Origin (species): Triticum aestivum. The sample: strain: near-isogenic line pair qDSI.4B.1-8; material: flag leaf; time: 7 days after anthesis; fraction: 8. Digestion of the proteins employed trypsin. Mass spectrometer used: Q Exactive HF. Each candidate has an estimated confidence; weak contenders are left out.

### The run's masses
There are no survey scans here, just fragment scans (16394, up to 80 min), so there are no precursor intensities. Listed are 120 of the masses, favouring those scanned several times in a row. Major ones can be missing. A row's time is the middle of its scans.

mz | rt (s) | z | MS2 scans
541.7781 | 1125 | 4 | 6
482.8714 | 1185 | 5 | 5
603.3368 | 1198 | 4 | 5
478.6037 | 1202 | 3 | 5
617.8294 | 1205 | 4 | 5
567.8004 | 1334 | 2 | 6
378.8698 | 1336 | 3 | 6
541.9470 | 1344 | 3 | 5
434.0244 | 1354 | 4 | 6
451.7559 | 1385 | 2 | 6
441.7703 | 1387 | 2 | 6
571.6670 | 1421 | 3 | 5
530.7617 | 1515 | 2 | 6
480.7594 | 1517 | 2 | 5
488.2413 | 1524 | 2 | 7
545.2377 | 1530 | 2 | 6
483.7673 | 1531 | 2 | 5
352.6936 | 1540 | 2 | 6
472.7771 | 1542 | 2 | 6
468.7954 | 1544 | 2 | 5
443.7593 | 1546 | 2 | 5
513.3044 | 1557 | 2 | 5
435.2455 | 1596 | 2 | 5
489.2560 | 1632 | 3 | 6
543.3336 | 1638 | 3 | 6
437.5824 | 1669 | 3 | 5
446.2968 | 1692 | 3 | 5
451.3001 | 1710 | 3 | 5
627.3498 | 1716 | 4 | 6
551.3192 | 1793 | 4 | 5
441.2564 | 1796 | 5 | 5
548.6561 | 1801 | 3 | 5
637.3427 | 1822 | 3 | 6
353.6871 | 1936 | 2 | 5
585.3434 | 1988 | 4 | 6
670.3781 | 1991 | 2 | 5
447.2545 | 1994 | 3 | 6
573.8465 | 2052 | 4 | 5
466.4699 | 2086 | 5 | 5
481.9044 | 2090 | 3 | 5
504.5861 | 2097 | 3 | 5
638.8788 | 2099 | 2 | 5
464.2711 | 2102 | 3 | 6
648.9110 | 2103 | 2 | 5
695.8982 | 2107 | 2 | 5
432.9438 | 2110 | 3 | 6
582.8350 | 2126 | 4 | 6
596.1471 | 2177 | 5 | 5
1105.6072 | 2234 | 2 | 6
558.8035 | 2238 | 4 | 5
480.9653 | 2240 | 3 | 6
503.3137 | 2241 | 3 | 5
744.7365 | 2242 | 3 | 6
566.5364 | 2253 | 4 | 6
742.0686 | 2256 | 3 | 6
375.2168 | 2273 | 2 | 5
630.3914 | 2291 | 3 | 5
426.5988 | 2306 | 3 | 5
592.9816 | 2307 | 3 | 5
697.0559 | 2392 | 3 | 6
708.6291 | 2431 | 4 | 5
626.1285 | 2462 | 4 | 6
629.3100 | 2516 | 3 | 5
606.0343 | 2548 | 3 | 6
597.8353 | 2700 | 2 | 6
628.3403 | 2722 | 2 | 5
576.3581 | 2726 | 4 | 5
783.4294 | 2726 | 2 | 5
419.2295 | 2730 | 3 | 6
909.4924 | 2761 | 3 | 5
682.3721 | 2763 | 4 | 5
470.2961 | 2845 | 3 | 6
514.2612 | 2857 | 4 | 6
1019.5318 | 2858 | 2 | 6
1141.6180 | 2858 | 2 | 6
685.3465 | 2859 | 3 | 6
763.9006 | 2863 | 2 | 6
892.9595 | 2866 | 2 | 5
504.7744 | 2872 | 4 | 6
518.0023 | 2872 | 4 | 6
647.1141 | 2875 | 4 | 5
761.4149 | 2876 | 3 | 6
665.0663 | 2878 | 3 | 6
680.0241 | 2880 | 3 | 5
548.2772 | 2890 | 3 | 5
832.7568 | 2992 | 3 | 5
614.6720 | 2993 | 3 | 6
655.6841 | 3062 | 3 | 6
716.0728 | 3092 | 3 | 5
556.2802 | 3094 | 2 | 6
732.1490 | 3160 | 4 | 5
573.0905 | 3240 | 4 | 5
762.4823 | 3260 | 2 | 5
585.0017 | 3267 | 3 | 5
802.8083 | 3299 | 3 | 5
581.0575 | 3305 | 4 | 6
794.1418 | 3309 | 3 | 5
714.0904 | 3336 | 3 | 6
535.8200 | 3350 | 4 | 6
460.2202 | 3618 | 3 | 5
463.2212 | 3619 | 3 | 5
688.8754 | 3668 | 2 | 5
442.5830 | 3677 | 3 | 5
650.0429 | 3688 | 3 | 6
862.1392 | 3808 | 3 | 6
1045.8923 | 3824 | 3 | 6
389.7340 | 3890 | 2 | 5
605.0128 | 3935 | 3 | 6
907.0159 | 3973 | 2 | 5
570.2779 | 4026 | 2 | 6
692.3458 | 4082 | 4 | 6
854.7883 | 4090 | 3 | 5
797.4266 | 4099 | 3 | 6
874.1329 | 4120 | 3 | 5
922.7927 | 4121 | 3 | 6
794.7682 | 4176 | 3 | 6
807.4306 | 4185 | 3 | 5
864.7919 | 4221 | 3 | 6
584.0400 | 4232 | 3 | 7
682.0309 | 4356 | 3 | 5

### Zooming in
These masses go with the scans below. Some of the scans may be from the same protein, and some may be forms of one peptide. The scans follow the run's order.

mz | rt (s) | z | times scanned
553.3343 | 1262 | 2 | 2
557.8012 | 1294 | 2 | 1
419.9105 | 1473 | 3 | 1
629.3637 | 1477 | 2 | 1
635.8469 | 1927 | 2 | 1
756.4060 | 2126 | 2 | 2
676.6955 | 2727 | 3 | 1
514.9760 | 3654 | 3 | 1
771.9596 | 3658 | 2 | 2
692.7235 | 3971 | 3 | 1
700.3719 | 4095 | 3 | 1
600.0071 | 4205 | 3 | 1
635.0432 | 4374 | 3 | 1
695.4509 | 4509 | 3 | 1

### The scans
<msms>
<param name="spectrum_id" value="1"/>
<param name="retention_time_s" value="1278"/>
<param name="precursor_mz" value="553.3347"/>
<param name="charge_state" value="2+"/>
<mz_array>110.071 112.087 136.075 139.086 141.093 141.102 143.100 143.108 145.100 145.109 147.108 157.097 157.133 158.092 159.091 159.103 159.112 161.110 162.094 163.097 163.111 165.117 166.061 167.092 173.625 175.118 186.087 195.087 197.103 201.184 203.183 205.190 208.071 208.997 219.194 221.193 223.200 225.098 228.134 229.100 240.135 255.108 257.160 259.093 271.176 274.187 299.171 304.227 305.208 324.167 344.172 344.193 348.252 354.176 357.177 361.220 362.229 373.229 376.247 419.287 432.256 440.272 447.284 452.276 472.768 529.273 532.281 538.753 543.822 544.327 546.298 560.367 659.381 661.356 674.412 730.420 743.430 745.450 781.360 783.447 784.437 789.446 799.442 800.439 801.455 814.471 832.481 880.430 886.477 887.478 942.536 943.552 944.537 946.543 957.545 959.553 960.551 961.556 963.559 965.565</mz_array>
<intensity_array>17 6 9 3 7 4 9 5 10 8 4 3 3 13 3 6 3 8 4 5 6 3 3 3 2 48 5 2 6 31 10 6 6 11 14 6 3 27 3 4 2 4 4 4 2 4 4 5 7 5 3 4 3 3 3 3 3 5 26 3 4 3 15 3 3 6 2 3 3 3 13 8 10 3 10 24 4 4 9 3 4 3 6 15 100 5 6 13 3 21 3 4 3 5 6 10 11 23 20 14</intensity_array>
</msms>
Best candidate: (itraq8)-AAINASVR, probability 99%
Protein: Pyruvate dehydrogenase E1 component subunit beta (LOC123104335, A0A3B6KJM3)
Interpreted peaks: {"y1": 175.118, "y2": 274.187, "y3": 361.220, "y4": 432.256, "y5": 546.298, "y6": 659.381, "y7": 730.420, "b1": 376.247, "b2": 447.284, "b3": 560.367, "b4": 674.412, "b5": 745.450, "b6": 832.481, "y1-NH3": 158.092, "y2-NH3": 257.160, "y3-NH3": 344.193, "y5-NH3": 529.273, "b6-H2O": 814.471, "a1": 348.252, "a2": 419.287, "precursor-H2O(2+)": 544.327, "internal AIN": 299.171, "imm. R-NH3": 112.087}

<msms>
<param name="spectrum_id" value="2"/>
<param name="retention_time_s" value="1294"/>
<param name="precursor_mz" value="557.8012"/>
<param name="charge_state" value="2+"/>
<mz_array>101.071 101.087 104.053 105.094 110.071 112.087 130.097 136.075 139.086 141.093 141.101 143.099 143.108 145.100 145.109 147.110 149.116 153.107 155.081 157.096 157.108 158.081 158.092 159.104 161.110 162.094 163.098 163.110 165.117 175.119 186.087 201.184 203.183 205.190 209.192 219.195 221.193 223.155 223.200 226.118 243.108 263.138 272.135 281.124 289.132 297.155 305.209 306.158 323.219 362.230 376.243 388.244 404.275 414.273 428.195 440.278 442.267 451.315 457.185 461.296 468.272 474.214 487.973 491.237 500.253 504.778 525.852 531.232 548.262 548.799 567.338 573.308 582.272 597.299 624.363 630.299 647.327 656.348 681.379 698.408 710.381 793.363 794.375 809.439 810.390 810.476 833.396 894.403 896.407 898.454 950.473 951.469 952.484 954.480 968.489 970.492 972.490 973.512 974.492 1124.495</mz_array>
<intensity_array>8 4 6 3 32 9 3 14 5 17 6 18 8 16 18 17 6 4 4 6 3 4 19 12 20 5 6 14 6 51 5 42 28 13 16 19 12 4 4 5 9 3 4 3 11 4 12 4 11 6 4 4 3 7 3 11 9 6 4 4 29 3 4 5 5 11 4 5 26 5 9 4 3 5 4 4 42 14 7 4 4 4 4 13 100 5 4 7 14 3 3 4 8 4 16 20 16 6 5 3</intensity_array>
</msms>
Best candidate: (itraq8)-YVGGQMR, probability 99%
Protein: Protein kinase domain-containing protein (LOC123156041, A0A3B6SE74)
Interpreted peaks: {"y1": 175.119, "y2": 306.158, "y4": 491.237, "y5": 548.262, "y6": 647.327, "b1": 468.272, "b2": 567.338, "b3": 624.363, "b4": 681.379, "b5": 809.439, "y1-H2O": 157.108, "y1-NH3": 158.092, "y2-NH3": 289.132, "y4-NH3": 474.214, "y5-NH3": 531.232, "y6-NH3": 630.299, "a1": 440.278, "precursor-H2O(2+)": 548.799, "internal GGQ": 243.108, "imm. Q": 101.071, "imm. M": 104.053, "imm. R-NH3": 112.087, "imm. Y": 136.075, "cleaved tag": 305.209}

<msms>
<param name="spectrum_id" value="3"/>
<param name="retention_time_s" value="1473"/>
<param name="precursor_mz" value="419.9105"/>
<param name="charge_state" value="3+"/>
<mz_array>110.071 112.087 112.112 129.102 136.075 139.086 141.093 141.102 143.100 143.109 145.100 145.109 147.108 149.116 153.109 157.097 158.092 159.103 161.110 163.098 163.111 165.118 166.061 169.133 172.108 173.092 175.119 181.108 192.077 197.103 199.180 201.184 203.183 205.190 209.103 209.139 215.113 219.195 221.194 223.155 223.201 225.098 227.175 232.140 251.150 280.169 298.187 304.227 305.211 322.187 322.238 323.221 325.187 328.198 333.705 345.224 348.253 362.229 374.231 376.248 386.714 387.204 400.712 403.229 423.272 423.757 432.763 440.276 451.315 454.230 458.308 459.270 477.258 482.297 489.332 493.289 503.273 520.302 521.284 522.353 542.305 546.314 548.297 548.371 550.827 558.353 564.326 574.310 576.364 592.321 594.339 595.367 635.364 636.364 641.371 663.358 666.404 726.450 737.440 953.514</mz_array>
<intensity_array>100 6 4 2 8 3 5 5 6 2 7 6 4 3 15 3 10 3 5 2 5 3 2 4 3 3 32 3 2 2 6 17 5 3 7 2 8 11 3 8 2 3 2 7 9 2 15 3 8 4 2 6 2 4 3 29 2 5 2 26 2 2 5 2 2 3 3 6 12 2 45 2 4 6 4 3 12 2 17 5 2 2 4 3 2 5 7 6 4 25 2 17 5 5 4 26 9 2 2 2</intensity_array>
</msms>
Best candidate: (itraq8)-DTAAHLIGR, probability 99%
Protein: Cysteine synthase (LOC123104403, A0A3B6KLP1)
Interpreted peaks: {"y1": 175.119, "y2": 232.140, "y3": 345.224, "y4": 458.308, "y5": 595.367, "y5(2+)": 298.187, "y6": 666.404, "y6(2+)": 333.705, "y7": 737.440, "y8(3+)": 280.169, "b2": 521.284, "b3": 592.321, "b4": 663.358, "b5(2+)": 400.712, "b8(2+)": 542.305, "y1-NH3": 158.092, "y2-NH3": 215.113, "y3-NH3": 328.198, "b2-H2O": 503.273, "b3-H2O": 574.310, "a2": 493.289, "a3": 564.326, "a4": 635.364, "internal TA": 173.092, "internal AH-CO": 181.108, "internal LI-CO": 199.180, "internal AH": 209.103, "internal HL-CO": 223.155, "internal LI": 227.175, "internal HL": 251.150, "internal AHL": 322.187, "imm. H": 110.071, "imm. R-NH3": 112.087, "cleaved tag": 305.211}

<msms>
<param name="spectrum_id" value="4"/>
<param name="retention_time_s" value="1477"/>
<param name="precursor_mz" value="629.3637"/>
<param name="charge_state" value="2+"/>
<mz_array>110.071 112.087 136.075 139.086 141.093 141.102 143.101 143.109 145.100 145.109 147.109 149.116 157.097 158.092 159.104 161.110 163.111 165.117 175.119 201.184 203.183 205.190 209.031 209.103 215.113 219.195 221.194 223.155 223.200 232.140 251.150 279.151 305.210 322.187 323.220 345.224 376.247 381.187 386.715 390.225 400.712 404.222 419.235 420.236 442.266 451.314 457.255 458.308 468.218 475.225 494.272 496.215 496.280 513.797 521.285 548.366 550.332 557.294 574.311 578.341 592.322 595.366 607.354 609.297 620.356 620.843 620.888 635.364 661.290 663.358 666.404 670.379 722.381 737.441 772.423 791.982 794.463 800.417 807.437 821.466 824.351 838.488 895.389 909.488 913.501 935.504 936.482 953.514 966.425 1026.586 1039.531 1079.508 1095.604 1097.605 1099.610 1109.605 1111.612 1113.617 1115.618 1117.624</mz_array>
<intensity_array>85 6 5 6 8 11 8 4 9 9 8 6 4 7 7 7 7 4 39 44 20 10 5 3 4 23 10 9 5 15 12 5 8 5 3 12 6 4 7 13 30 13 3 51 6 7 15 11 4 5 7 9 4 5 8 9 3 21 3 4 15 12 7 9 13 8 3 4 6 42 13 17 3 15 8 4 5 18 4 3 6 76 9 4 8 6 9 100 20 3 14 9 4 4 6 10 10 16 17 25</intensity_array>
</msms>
Same neutral mass as scan 3, in a different charge state and at about the same time. Recurring here: that scan's b5(2+), y1, y2, y3, y4, y5, y6 and y7.
Best candidate: (itraq8)-DTAAHLIGR, probability 99%
Protein: Cysteine synthase (LOC123104403, A0A3B6KLP1)
Interpreted peaks: {"y1": 175.119, "y2": 232.140, "y3": 345.224, "y4": 458.308, "y5": 595.366, "y6": 666.404, "y7": 737.441, "y8": 838.488, "b1": 420.236, "b2": 521.285, "b3": 592.322, "b4": 663.358, "b5": 800.417, "b5(2+)": 400.712, "b6": 913.501, "b6(2+)": 457.255, "b7": 1026.586, "b7(2+)": 513.797, "y1-NH3": 158.092, "y2-NH3": 215.113, "y5-NH3": 578.341, "y8-NH3": 821.466, "b3-H2O": 574.311, "a4": 635.364, "a5": 772.423, "precursor-H2O(2+)": 620.356, "internal AH": 209.103, "internal HL-CO": 223.155, "internal HL": 251.150, "internal AHL": 322.187, "internal TAAH": 381.187, "imm. H": 110.071, "imm. R-NH3": 112.087, "cleaved tag": 305.210}
Looks chimeric with: (itraq8)-HDLHIAAYGEGNER, charge 3, m/z 629.32; its peaks: y4 475.225, b2 557.294, y6 661.290, b3 670.379, b4 807.437, y7 824.351, y8 895.389, y9 966.425, y10 1079.508

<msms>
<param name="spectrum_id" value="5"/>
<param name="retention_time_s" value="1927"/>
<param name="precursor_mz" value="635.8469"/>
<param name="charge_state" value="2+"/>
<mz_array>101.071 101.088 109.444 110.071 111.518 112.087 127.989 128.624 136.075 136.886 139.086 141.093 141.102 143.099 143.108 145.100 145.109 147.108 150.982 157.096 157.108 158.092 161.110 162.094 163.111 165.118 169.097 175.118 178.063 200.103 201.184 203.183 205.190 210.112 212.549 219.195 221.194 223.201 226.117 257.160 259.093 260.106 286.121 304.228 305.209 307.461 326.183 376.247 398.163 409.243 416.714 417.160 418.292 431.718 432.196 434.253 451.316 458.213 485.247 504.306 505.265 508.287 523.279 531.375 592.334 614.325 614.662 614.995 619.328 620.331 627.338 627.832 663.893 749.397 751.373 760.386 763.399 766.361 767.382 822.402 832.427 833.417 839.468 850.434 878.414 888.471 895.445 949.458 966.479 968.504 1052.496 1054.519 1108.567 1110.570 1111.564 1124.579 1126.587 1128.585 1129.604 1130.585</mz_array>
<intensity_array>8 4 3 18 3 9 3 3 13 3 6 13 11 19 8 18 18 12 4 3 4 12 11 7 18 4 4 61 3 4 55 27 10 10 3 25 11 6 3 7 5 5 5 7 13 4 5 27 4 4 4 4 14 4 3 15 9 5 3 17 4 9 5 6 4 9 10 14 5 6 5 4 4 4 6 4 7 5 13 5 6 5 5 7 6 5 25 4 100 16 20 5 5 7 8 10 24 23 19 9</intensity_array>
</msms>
Best candidate: (itraq8)-AQMQSFVR, probability 98%
Protein: Glycolipid transfer protein domain-containing protein (LOC123113573, A0A3B6LUK2)
Interpreted peaks: {"y1": 175.118, "y4": 508.287, "y6": 767.382, "y7": 895.445, "b1": 376.247, "b2": 504.306, "b4": 763.399, "b5": 850.434, "y1-H2O": 157.108, "y1-NH3": 158.092, "y2-NH3": 257.160, "y7-NH3": 878.414, "b5-H2O": 832.427, "b5-NH3": 833.417, "precursor-NH3(2+)": 627.338, "imm. Q": 101.071, "imm. R-NH3": 112.087, "cleaved tag": 305.209}

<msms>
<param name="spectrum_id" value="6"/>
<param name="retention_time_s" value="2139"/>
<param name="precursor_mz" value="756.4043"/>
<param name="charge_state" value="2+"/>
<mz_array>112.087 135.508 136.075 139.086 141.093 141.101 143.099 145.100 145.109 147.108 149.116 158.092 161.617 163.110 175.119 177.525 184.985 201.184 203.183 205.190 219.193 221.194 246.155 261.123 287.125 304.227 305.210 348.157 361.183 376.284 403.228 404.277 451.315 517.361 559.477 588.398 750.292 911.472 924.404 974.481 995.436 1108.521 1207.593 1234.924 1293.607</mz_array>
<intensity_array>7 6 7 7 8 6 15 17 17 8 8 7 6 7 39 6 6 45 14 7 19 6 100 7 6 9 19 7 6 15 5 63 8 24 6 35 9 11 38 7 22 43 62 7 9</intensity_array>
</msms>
Best candidate: (itraq8)-VLAPYSSEDAR, probability 99%
Protein: Pyruvate dehydrogenase E1 component subunit beta (LOC123104335, A0A3B6KJM3)
Interpreted peaks: {"y1": 175.119, "y2": 246.155, "y3": 361.183, "y8": 924.404, "y9": 995.436, "y10": 1108.521, "b1": 404.277, "b2": 517.361, "b3": 588.398, "y1-NH3": 158.092, "a1": 376.284, "internal PY": 261.123, "imm. R-NH3": 112.087, "imm. Y": 136.075, "cleaved tag": 305.210}

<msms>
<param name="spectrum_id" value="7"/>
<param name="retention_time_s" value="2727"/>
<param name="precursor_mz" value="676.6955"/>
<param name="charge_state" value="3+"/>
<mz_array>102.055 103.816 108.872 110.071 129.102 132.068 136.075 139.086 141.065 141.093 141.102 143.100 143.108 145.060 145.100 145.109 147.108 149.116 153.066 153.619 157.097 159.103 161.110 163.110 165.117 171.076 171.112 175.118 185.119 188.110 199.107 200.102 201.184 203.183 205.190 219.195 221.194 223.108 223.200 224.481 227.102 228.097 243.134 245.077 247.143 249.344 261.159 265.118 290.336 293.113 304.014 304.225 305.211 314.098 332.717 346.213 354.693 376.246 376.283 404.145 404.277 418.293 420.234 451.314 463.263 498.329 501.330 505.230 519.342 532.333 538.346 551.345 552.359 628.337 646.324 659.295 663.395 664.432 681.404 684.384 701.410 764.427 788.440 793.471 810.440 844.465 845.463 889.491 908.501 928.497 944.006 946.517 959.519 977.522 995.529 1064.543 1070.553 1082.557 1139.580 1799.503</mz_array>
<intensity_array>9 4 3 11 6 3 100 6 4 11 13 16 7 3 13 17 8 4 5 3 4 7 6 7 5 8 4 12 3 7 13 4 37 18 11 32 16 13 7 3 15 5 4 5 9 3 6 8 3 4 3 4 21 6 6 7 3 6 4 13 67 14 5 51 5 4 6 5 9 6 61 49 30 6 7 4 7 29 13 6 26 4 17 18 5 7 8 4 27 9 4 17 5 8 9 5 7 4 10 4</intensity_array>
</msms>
Best candidate: (itraq8)-VFLEDSSGTSYSK(itraq8), probability 99%
Protein: Protease Do-like 5, chloroplastic (CFC21_064055, A0A9R1H1K9)
Interpreted peaks: {"y1": 451.314, "y2": 538.346, "y3": 701.410, "y4": 788.440, "y5": 889.491, "y6": 946.517, "b1": 404.277, "b2": 551.345, "b3": 664.432, "b4": 793.471, "b5": 908.501, "b6": 995.529, "b7": 1082.557, "b8": 1139.580, "y3-NH3": 684.384, "y6-H2O": 928.497, "b6-H2O": 977.522, "b7-H2O": 1064.543, "a1": 376.283, "internal SG": 145.060, "internal LE": 243.134, "internal ED": 245.077, "internal FL": 261.159, "internal FLED": 505.230, "imm. E": 102.055, "imm. Y": 136.075, "cleaved tag": 305.211}

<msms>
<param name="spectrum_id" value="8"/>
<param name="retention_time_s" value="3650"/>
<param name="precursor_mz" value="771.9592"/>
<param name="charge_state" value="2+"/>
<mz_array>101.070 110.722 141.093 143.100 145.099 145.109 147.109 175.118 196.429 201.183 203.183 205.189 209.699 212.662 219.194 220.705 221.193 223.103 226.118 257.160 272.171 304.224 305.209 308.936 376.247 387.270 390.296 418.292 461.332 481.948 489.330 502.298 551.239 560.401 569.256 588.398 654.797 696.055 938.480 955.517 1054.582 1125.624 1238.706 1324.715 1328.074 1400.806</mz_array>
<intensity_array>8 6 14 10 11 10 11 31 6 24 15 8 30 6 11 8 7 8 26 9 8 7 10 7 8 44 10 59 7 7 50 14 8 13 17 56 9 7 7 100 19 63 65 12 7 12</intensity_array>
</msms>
Best candidate: (itraq8)-LAVPQVEDIVR, probability 99%
Protein: a variant or close relative of Pyruvate dehydrogenase E1 component subunit beta (LOC123104335, A0A3B6KJM3)
Interpreted peaks: {"y1": 175.118, "y3": 387.270, "y4": 502.298, "y8": 955.517, "y9": 1054.582, "y10": 1125.624, "b1": 418.292, "b2": 489.330, "b3": 588.398, "y2-NH3": 257.160, "y8-NH3": 938.480, "a1": 390.296, "a2": 461.332, "a3": 560.401, "internal PQ": 226.118, "internal PQVED": 569.256, "imm. Q": 101.070, "cleaved tag": 305.209}

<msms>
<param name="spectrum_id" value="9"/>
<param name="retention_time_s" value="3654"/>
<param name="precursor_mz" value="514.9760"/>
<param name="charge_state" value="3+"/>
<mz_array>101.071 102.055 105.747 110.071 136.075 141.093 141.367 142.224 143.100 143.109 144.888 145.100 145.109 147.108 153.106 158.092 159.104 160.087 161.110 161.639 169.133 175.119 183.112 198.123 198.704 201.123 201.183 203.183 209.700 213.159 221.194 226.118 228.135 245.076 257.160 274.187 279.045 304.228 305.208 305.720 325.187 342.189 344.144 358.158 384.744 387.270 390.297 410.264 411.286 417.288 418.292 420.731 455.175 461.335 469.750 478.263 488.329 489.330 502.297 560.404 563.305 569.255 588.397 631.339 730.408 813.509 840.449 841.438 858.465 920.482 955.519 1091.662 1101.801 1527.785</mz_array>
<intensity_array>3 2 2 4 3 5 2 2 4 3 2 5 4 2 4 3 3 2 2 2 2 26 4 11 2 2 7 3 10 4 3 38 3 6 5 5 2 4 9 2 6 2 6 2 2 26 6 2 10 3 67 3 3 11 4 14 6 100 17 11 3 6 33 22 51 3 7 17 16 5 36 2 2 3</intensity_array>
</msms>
Same neutral mass as scan 8, in a different charge state and at about the same time. Shared peaks include scan 8's b1, b2, b3, y1, y3, y4 and y8.
Best candidate: (itraq8)-LAVPQVEDIVR, probability 99%
Protein: a variant or close relative of Pyruvate dehydrogenase E1 component subunit beta (LOC123104335, A0A3B6KJM3)
Interpreted peaks: {"y1": 175.119, "y2": 274.187, "y3": 387.270, "y4": 502.297, "y5": 631.339, "y6": 730.408, "y7": 858.465, "y8": 955.519, "y8(2+)": 478.263, "b1": 418.292, "b2": 489.330, "b3": 588.397, "b5": 813.509, "y1-NH3": 158.092, "y2-NH3": 257.160, "y7-H2O": 840.449, "y7-NH3": 841.438, "y7-H2O(2+)": 420.731, "y8-NH3(2+)": 469.750, "a1": 390.297, "a2": 461.335, "a3": 560.404, "internal PQ-CO": 198.123, "internal IV": 213.159, "internal PQ": 226.118, "internal QV": 228.135, "internal ED": 245.076, "internal VPQ": 325.187, "internal VED": 344.144, "internal EDI": 358.158, "internal PQVED": 569.255, "imm. Q": 101.071, "imm. E": 102.055}

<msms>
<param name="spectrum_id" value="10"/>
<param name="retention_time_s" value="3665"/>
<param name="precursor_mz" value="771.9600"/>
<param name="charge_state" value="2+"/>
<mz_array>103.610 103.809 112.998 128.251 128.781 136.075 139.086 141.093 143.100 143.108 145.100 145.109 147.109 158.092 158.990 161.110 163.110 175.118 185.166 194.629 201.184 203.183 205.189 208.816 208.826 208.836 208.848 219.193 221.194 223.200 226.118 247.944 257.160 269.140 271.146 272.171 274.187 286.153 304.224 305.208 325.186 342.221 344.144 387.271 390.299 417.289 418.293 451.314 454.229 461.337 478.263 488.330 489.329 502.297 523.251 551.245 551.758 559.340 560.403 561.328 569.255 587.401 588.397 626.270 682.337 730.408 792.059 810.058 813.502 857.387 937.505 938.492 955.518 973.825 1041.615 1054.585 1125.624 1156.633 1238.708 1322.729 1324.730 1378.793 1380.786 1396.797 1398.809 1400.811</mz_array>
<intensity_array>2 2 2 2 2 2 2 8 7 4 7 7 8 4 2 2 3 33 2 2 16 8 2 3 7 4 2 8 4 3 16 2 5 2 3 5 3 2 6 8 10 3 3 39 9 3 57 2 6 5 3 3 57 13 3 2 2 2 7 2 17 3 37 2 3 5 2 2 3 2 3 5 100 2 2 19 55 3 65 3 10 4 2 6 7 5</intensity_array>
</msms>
Same neutral mass as scan 9, in a different charge state and at about the same time. Shared peaks include that scan's b3, y1, y2, y3, y4, y6, y8 and y8(2+).
Best candidate: (itraq8)-LAVPQVEDIVR, probability 99%
Protein: a variant or close relative of Pyruvate dehydrogenase E1 component subunit beta (LOC123104335, A0A3B6KJM3)
Interpreted peaks: {"y1": 175.118, "y2": 274.187, "y3": 387.271, "y4": 502.297, "y6": 730.408, "y8": 955.518, "y8(2+)": 478.263, "y9": 1054.585, "y10": 1125.624, "b1": 418.293, "b2": 489.329, "b3": 588.397, "b7": 1041.615, "y1-NH3": 158.092, "y2-NH3": 257.160, "y8-H2O": 937.505, "y8-NH3": 938.492, "a1": 390.299, "a2": 461.337, "a3": 560.403, "internal PQ": 226.118, "internal VPQ": 325.186, "internal VED": 344.144, "internal PQVE": 454.229, "internal PQVED": 569.255, "internal PQVEDI": 682.337}

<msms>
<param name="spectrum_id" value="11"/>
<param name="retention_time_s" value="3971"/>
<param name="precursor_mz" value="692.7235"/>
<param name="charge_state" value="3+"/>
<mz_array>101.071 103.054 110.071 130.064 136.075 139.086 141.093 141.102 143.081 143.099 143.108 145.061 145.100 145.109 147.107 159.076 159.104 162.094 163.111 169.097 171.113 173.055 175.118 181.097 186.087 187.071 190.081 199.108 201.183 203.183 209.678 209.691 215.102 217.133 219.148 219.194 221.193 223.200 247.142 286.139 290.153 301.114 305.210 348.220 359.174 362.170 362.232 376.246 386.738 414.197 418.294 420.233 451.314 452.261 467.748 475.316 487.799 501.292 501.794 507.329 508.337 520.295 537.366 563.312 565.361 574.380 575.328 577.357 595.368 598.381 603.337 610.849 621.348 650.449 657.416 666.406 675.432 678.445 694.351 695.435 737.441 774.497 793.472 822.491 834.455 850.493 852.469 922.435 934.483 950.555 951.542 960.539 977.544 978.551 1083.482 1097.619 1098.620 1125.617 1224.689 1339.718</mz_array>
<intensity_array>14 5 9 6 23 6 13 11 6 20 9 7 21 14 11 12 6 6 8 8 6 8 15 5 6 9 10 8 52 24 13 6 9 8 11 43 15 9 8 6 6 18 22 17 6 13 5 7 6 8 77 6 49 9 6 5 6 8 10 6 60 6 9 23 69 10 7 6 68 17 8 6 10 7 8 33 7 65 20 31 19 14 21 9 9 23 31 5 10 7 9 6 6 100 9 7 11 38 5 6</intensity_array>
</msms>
Best candidate: (itraq8)-LFINGEFVDAASGK(itraq8), probability 99%
Protein: Aldehyde dehydrogenase 1 (CFC21_035382, A0A9R1JML9)
Interpreted peaks: {"y1": 451.314, "y2": 508.337, "y3": 595.368, "y4": 666.406, "y5": 737.441, "y6": 852.469, "y7": 951.542, "b1": 418.294, "b2": 565.361, "b3": 678.445, "b6": 978.551, "b7": 1125.617, "b8": 1224.689, "b9": 1339.718, "y3-H2O": 577.357, "y6-H2O": 834.455, "b6-H2O": 960.539, "a2": 537.366, "a3": 650.449, "a6": 950.555, "a7": 1097.619, "internal AA": 143.081, "internal SG": 145.061, "internal AS": 159.076, "internal GE": 187.071, "internal VD": 215.102, "internal FV-CO": 219.148, "internal FV": 247.142, "internal VDA": 286.139, "internal NGE": 301.114, "internal FVD": 362.170, "internal INGE": 414.197, "cleaved tag": 305.210}
Looks chimeric with: (itraq8)-GTGTANQC(mmts)PTIDGGVDSFPFK(itraq8), charge 4, m/z 692.35; its peaks: y2 598.381, b4 621.348, y3 695.435, b7 934.483, b8 1083.482

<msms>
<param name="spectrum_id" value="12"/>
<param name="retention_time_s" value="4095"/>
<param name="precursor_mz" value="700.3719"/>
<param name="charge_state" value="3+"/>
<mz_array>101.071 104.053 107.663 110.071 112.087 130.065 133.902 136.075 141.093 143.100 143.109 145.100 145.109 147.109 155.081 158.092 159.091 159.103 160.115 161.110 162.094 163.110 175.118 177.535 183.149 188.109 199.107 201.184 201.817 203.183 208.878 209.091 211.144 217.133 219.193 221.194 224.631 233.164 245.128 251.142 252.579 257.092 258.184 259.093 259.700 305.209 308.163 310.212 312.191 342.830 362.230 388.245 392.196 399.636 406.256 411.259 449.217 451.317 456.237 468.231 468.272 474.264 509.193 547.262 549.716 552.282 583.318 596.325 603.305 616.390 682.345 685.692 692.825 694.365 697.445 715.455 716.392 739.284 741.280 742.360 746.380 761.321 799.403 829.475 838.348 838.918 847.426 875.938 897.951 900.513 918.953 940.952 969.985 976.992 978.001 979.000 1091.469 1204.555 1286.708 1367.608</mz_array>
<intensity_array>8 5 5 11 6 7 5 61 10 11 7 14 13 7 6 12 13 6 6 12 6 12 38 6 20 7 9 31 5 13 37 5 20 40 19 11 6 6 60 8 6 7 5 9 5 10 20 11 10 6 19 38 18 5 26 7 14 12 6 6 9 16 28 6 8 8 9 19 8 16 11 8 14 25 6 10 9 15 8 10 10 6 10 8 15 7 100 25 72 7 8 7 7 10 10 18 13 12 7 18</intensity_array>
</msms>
Best candidate: (itraq8)-TPLVYLNRVTEGC(mmts)GAR, probability 90%
Protein: Cysteine synthase (LOC123104403, A0A3B6KLP1)
Interpreted peaks: {"y1": 175.118, "y5": 509.193, "y7": 739.284, "y8": 838.348, "y12(2+)": 692.825, "y13(2+)": 742.360, "y15(2+)": 847.426, "b1": 406.256, "b3": 616.390, "b4": 715.455, "y1-NH3": 158.092, "y10-NH3": 1091.469, "y11-NH3": 1204.555, "y12-NH3": 1367.608, "y15-NH3(2+)": 838.918, "b4-H2O": 697.445, "b14-NH3(2+)": 918.953, "precursor-H2O(3+)": 694.365, "internal PLV": 310.212, "imm. R-NH3": 112.087, "imm. Y": 136.075, "cleaved tag": 305.209}

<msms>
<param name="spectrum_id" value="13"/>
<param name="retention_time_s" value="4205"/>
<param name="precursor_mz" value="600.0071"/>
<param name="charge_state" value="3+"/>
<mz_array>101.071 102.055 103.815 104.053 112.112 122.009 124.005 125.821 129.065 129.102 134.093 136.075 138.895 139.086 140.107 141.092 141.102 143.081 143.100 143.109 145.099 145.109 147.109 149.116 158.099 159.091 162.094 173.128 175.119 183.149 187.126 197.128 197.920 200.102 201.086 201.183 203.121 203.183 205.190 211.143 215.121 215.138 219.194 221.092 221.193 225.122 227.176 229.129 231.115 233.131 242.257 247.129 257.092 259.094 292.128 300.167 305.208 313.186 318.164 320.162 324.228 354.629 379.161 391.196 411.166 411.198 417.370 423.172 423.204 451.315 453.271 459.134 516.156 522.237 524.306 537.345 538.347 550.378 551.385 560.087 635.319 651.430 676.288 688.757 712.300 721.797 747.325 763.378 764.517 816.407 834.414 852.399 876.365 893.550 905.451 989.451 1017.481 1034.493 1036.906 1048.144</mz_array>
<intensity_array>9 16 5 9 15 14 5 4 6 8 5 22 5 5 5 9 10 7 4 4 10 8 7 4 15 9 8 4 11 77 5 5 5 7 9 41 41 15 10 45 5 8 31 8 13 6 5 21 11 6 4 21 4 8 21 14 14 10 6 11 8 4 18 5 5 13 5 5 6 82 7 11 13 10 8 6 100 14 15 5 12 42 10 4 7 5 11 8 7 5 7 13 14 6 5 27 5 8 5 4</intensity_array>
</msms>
Best candidate: MVGYALQAAEILSK(itraq8), probability 99%
Protein: Pyruvate dehydrogenase E1 component subunit beta (LOC123104335, A0A3B6KJM3)
Interpreted peaks: {"y1": 451.315, "y2": 538.347, "y3": 651.430, "y4": 764.517, "y5": 893.550, "b2": 231.115, "b5": 522.237, "b6": 635.319, "b7": 763.378, "b8": 834.414, "b9": 905.451, "b10": 1034.493, "b8-H2O": 816.407, "a2": 203.121, "internal GYA": 292.128, "internal ALQ": 313.186, "internal VGYA": 391.196, "imm. Q": 101.071, "imm. E": 102.055, "imm. M": 104.053, "imm. Y": 136.075}

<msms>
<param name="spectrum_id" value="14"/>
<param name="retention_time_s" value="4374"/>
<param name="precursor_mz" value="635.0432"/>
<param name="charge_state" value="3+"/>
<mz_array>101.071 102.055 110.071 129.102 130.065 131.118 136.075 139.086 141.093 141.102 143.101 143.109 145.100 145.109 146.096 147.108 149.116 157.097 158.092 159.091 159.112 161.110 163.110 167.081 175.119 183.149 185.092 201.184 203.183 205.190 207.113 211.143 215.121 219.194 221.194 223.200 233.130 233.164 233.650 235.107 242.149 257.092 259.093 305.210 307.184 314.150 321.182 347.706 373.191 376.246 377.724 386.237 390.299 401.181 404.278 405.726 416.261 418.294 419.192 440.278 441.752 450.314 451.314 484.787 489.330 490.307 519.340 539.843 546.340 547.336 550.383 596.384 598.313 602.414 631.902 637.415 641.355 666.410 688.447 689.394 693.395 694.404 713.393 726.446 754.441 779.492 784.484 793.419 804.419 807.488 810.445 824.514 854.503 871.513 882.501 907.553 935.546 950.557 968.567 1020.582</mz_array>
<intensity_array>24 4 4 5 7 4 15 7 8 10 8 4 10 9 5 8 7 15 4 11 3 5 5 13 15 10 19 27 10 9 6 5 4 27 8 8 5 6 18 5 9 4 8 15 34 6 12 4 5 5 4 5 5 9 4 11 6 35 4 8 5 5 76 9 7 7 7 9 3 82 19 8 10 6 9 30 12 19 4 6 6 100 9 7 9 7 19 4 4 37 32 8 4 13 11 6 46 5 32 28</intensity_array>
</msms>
Best candidate: (itraq8)-LEFLQPSFSVK(itraq8), probability 99%
Protein: Cysteine synthase (LOC123104403, A0A3B6KLP1)
Interpreted peaks: {"y1": 451.314, "y2": 550.383, "y3": 637.415, "y4": 784.484, "y5": 871.513, "y6": 968.567, "y6(2+)": 484.787, "b1": 418.294, "b2": 547.336, "b3": 694.404, "b4": 807.488, "b5": 935.546, "y6-H2O": 950.557, "a1": 390.299, "a2": 519.340, "a3": 666.410, "a4": 779.492, "a5": 907.553, "internal PS-CO": 157.097, "internal PS-H2O": 167.081, "internal PS": 185.092, "internal SF-CO": 207.113, "internal SF": 235.107, "internal LQ": 242.149, "internal PSFS": 419.192, "imm. Q": 101.071, "imm. E": 102.055, "cleaved tag": 305.210}

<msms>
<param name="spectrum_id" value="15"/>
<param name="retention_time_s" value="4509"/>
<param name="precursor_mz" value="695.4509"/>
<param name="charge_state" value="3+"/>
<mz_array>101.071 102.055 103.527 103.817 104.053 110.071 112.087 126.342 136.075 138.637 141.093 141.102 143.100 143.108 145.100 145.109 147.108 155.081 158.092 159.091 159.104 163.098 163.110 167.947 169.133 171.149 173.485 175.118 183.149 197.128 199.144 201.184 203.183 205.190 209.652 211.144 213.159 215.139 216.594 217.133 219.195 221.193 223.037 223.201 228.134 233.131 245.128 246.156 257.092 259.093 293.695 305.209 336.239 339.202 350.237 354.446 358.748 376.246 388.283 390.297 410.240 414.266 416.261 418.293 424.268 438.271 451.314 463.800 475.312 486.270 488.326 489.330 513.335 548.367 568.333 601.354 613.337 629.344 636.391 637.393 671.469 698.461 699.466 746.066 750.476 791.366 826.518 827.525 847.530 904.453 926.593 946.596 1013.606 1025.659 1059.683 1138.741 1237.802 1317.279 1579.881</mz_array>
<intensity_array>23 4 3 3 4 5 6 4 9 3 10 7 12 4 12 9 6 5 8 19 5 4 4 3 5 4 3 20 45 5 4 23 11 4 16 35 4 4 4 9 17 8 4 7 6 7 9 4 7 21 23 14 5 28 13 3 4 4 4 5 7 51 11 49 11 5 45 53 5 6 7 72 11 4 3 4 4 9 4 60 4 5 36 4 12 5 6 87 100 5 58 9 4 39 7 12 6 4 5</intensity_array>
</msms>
Best candidate: (itraq8)-IAPIQVVIVPIWK(itraq8), probability 99%
Protein: proline--tRNA ligase (CAMPLR22A2D_LOCUS2442, A0A9R1JFQ2)
Interpreted peaks: {"y1": 451.314, "y2": 637.393, "y3": 750.476, "y4": 847.530, "y4(2+)": 424.268, "y5": 946.596, "y6": 1059.683, "b1": 418.293, "b2": 489.330, "b4": 699.466, "b5": 827.525, "b6": 926.593, "b7": 1025.659, "b8": 1138.741, "b9": 1237.802, "a1": 390.297, "a4": 671.469, "internal VP-CO": 169.133, "internal VV-CO": 171.149, "internal PI-CO": 183.149, "internal VP": 197.128, "internal VV": 199.144, "internal PI": 211.144, "internal VI": 213.159, "internal QV": 228.134, "internal PIQ": 339.202, "internal APIQ": 410.240, "internal PIQV": 438.271, "imm. Q": 101.071, "imm. W": 159.091, "cleaved tag": 305.209}

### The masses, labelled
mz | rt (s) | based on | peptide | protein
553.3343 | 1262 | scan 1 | (itraq8)-AAINASVR | Pyruvate dehydrogenase E1 component subunit beta (A0A3B6KJM3)
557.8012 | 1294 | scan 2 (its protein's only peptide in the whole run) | (itraq8)-YVGGQMR | Protein kinase domain-containing protein (A0A3B6SE74) (rests on one peptide)
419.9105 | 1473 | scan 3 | (itraq8)-DTAAHLIGR | Cysteine synthase (A0A3B6KLP1)
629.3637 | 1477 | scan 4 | (itraq8)-DTAAHLIGR | Cysteine synthase (A0A3B6KLP1)
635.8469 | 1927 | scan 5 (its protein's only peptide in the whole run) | (itraq8)-AQMQSFVR | Glycolipid transfer protein domain-containing protein (A0A3B6LUK2) (rests on one peptide)
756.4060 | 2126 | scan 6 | (itraq8)-VLAPYSSEDAR | Pyruvate dehydrogenase E1 component subunit beta (A0A3B6KJM3)
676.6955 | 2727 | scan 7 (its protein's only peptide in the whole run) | (itraq8)-VFLEDSSGTSYSK(itraq8) | Protease Do-like 5, chloroplastic (A0A9R1H1K9) (rests on one peptide)
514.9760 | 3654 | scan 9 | (itraq8)-LAVPQVEDIVR | a variant or close relative of Pyruvate dehydrogenase E1 component subunit beta (A0A3B6KJM3)
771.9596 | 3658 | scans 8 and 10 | (itraq8)-LAVPQVEDIVR | a variant or close relative of Pyruvate dehydrogenase E1 component subunit beta (A0A3B6KJM3)
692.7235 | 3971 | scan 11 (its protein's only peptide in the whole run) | (itraq8)-LFINGEFVDAASGK(itraq8) | Aldehyde dehydrogenase 1 (A0A9R1JML9) (rests on one peptide)
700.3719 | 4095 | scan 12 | (itraq8)-TPLVYLNRVTEGC(mmts)GAR | Cysteine synthase (A0A3B6KLP1)
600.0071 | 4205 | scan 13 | MVGYALQAAEILSK(itraq8) | Pyruvate dehydrogenase E1 component subunit beta (A0A3B6KJM3)
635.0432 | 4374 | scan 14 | (itraq8)-LEFLQPSFSVK(itraq8) | Cysteine synthase (A0A3B6KLP1)
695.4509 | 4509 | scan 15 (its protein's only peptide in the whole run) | (itraq8)-IAPIQVVIVPIWK(itraq8) | proline--tRNA ligase (A0A9R1JFQ2) (rests on one peptide)

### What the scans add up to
- Scans 1, 6, 8, 9, 10 and 13: 4 peptides of Pyruvate dehydrogenase E1 component subunit beta (LOC123104335, A0A3B6KJM3) or of its close relatives.
- Scans 3, 4, 12 and 14: 3 peptides of Cysteine synthase (LOC123104403, A0A3B6KLP1). These scans cover residues 63-87 and 92-102 of its 380 residues.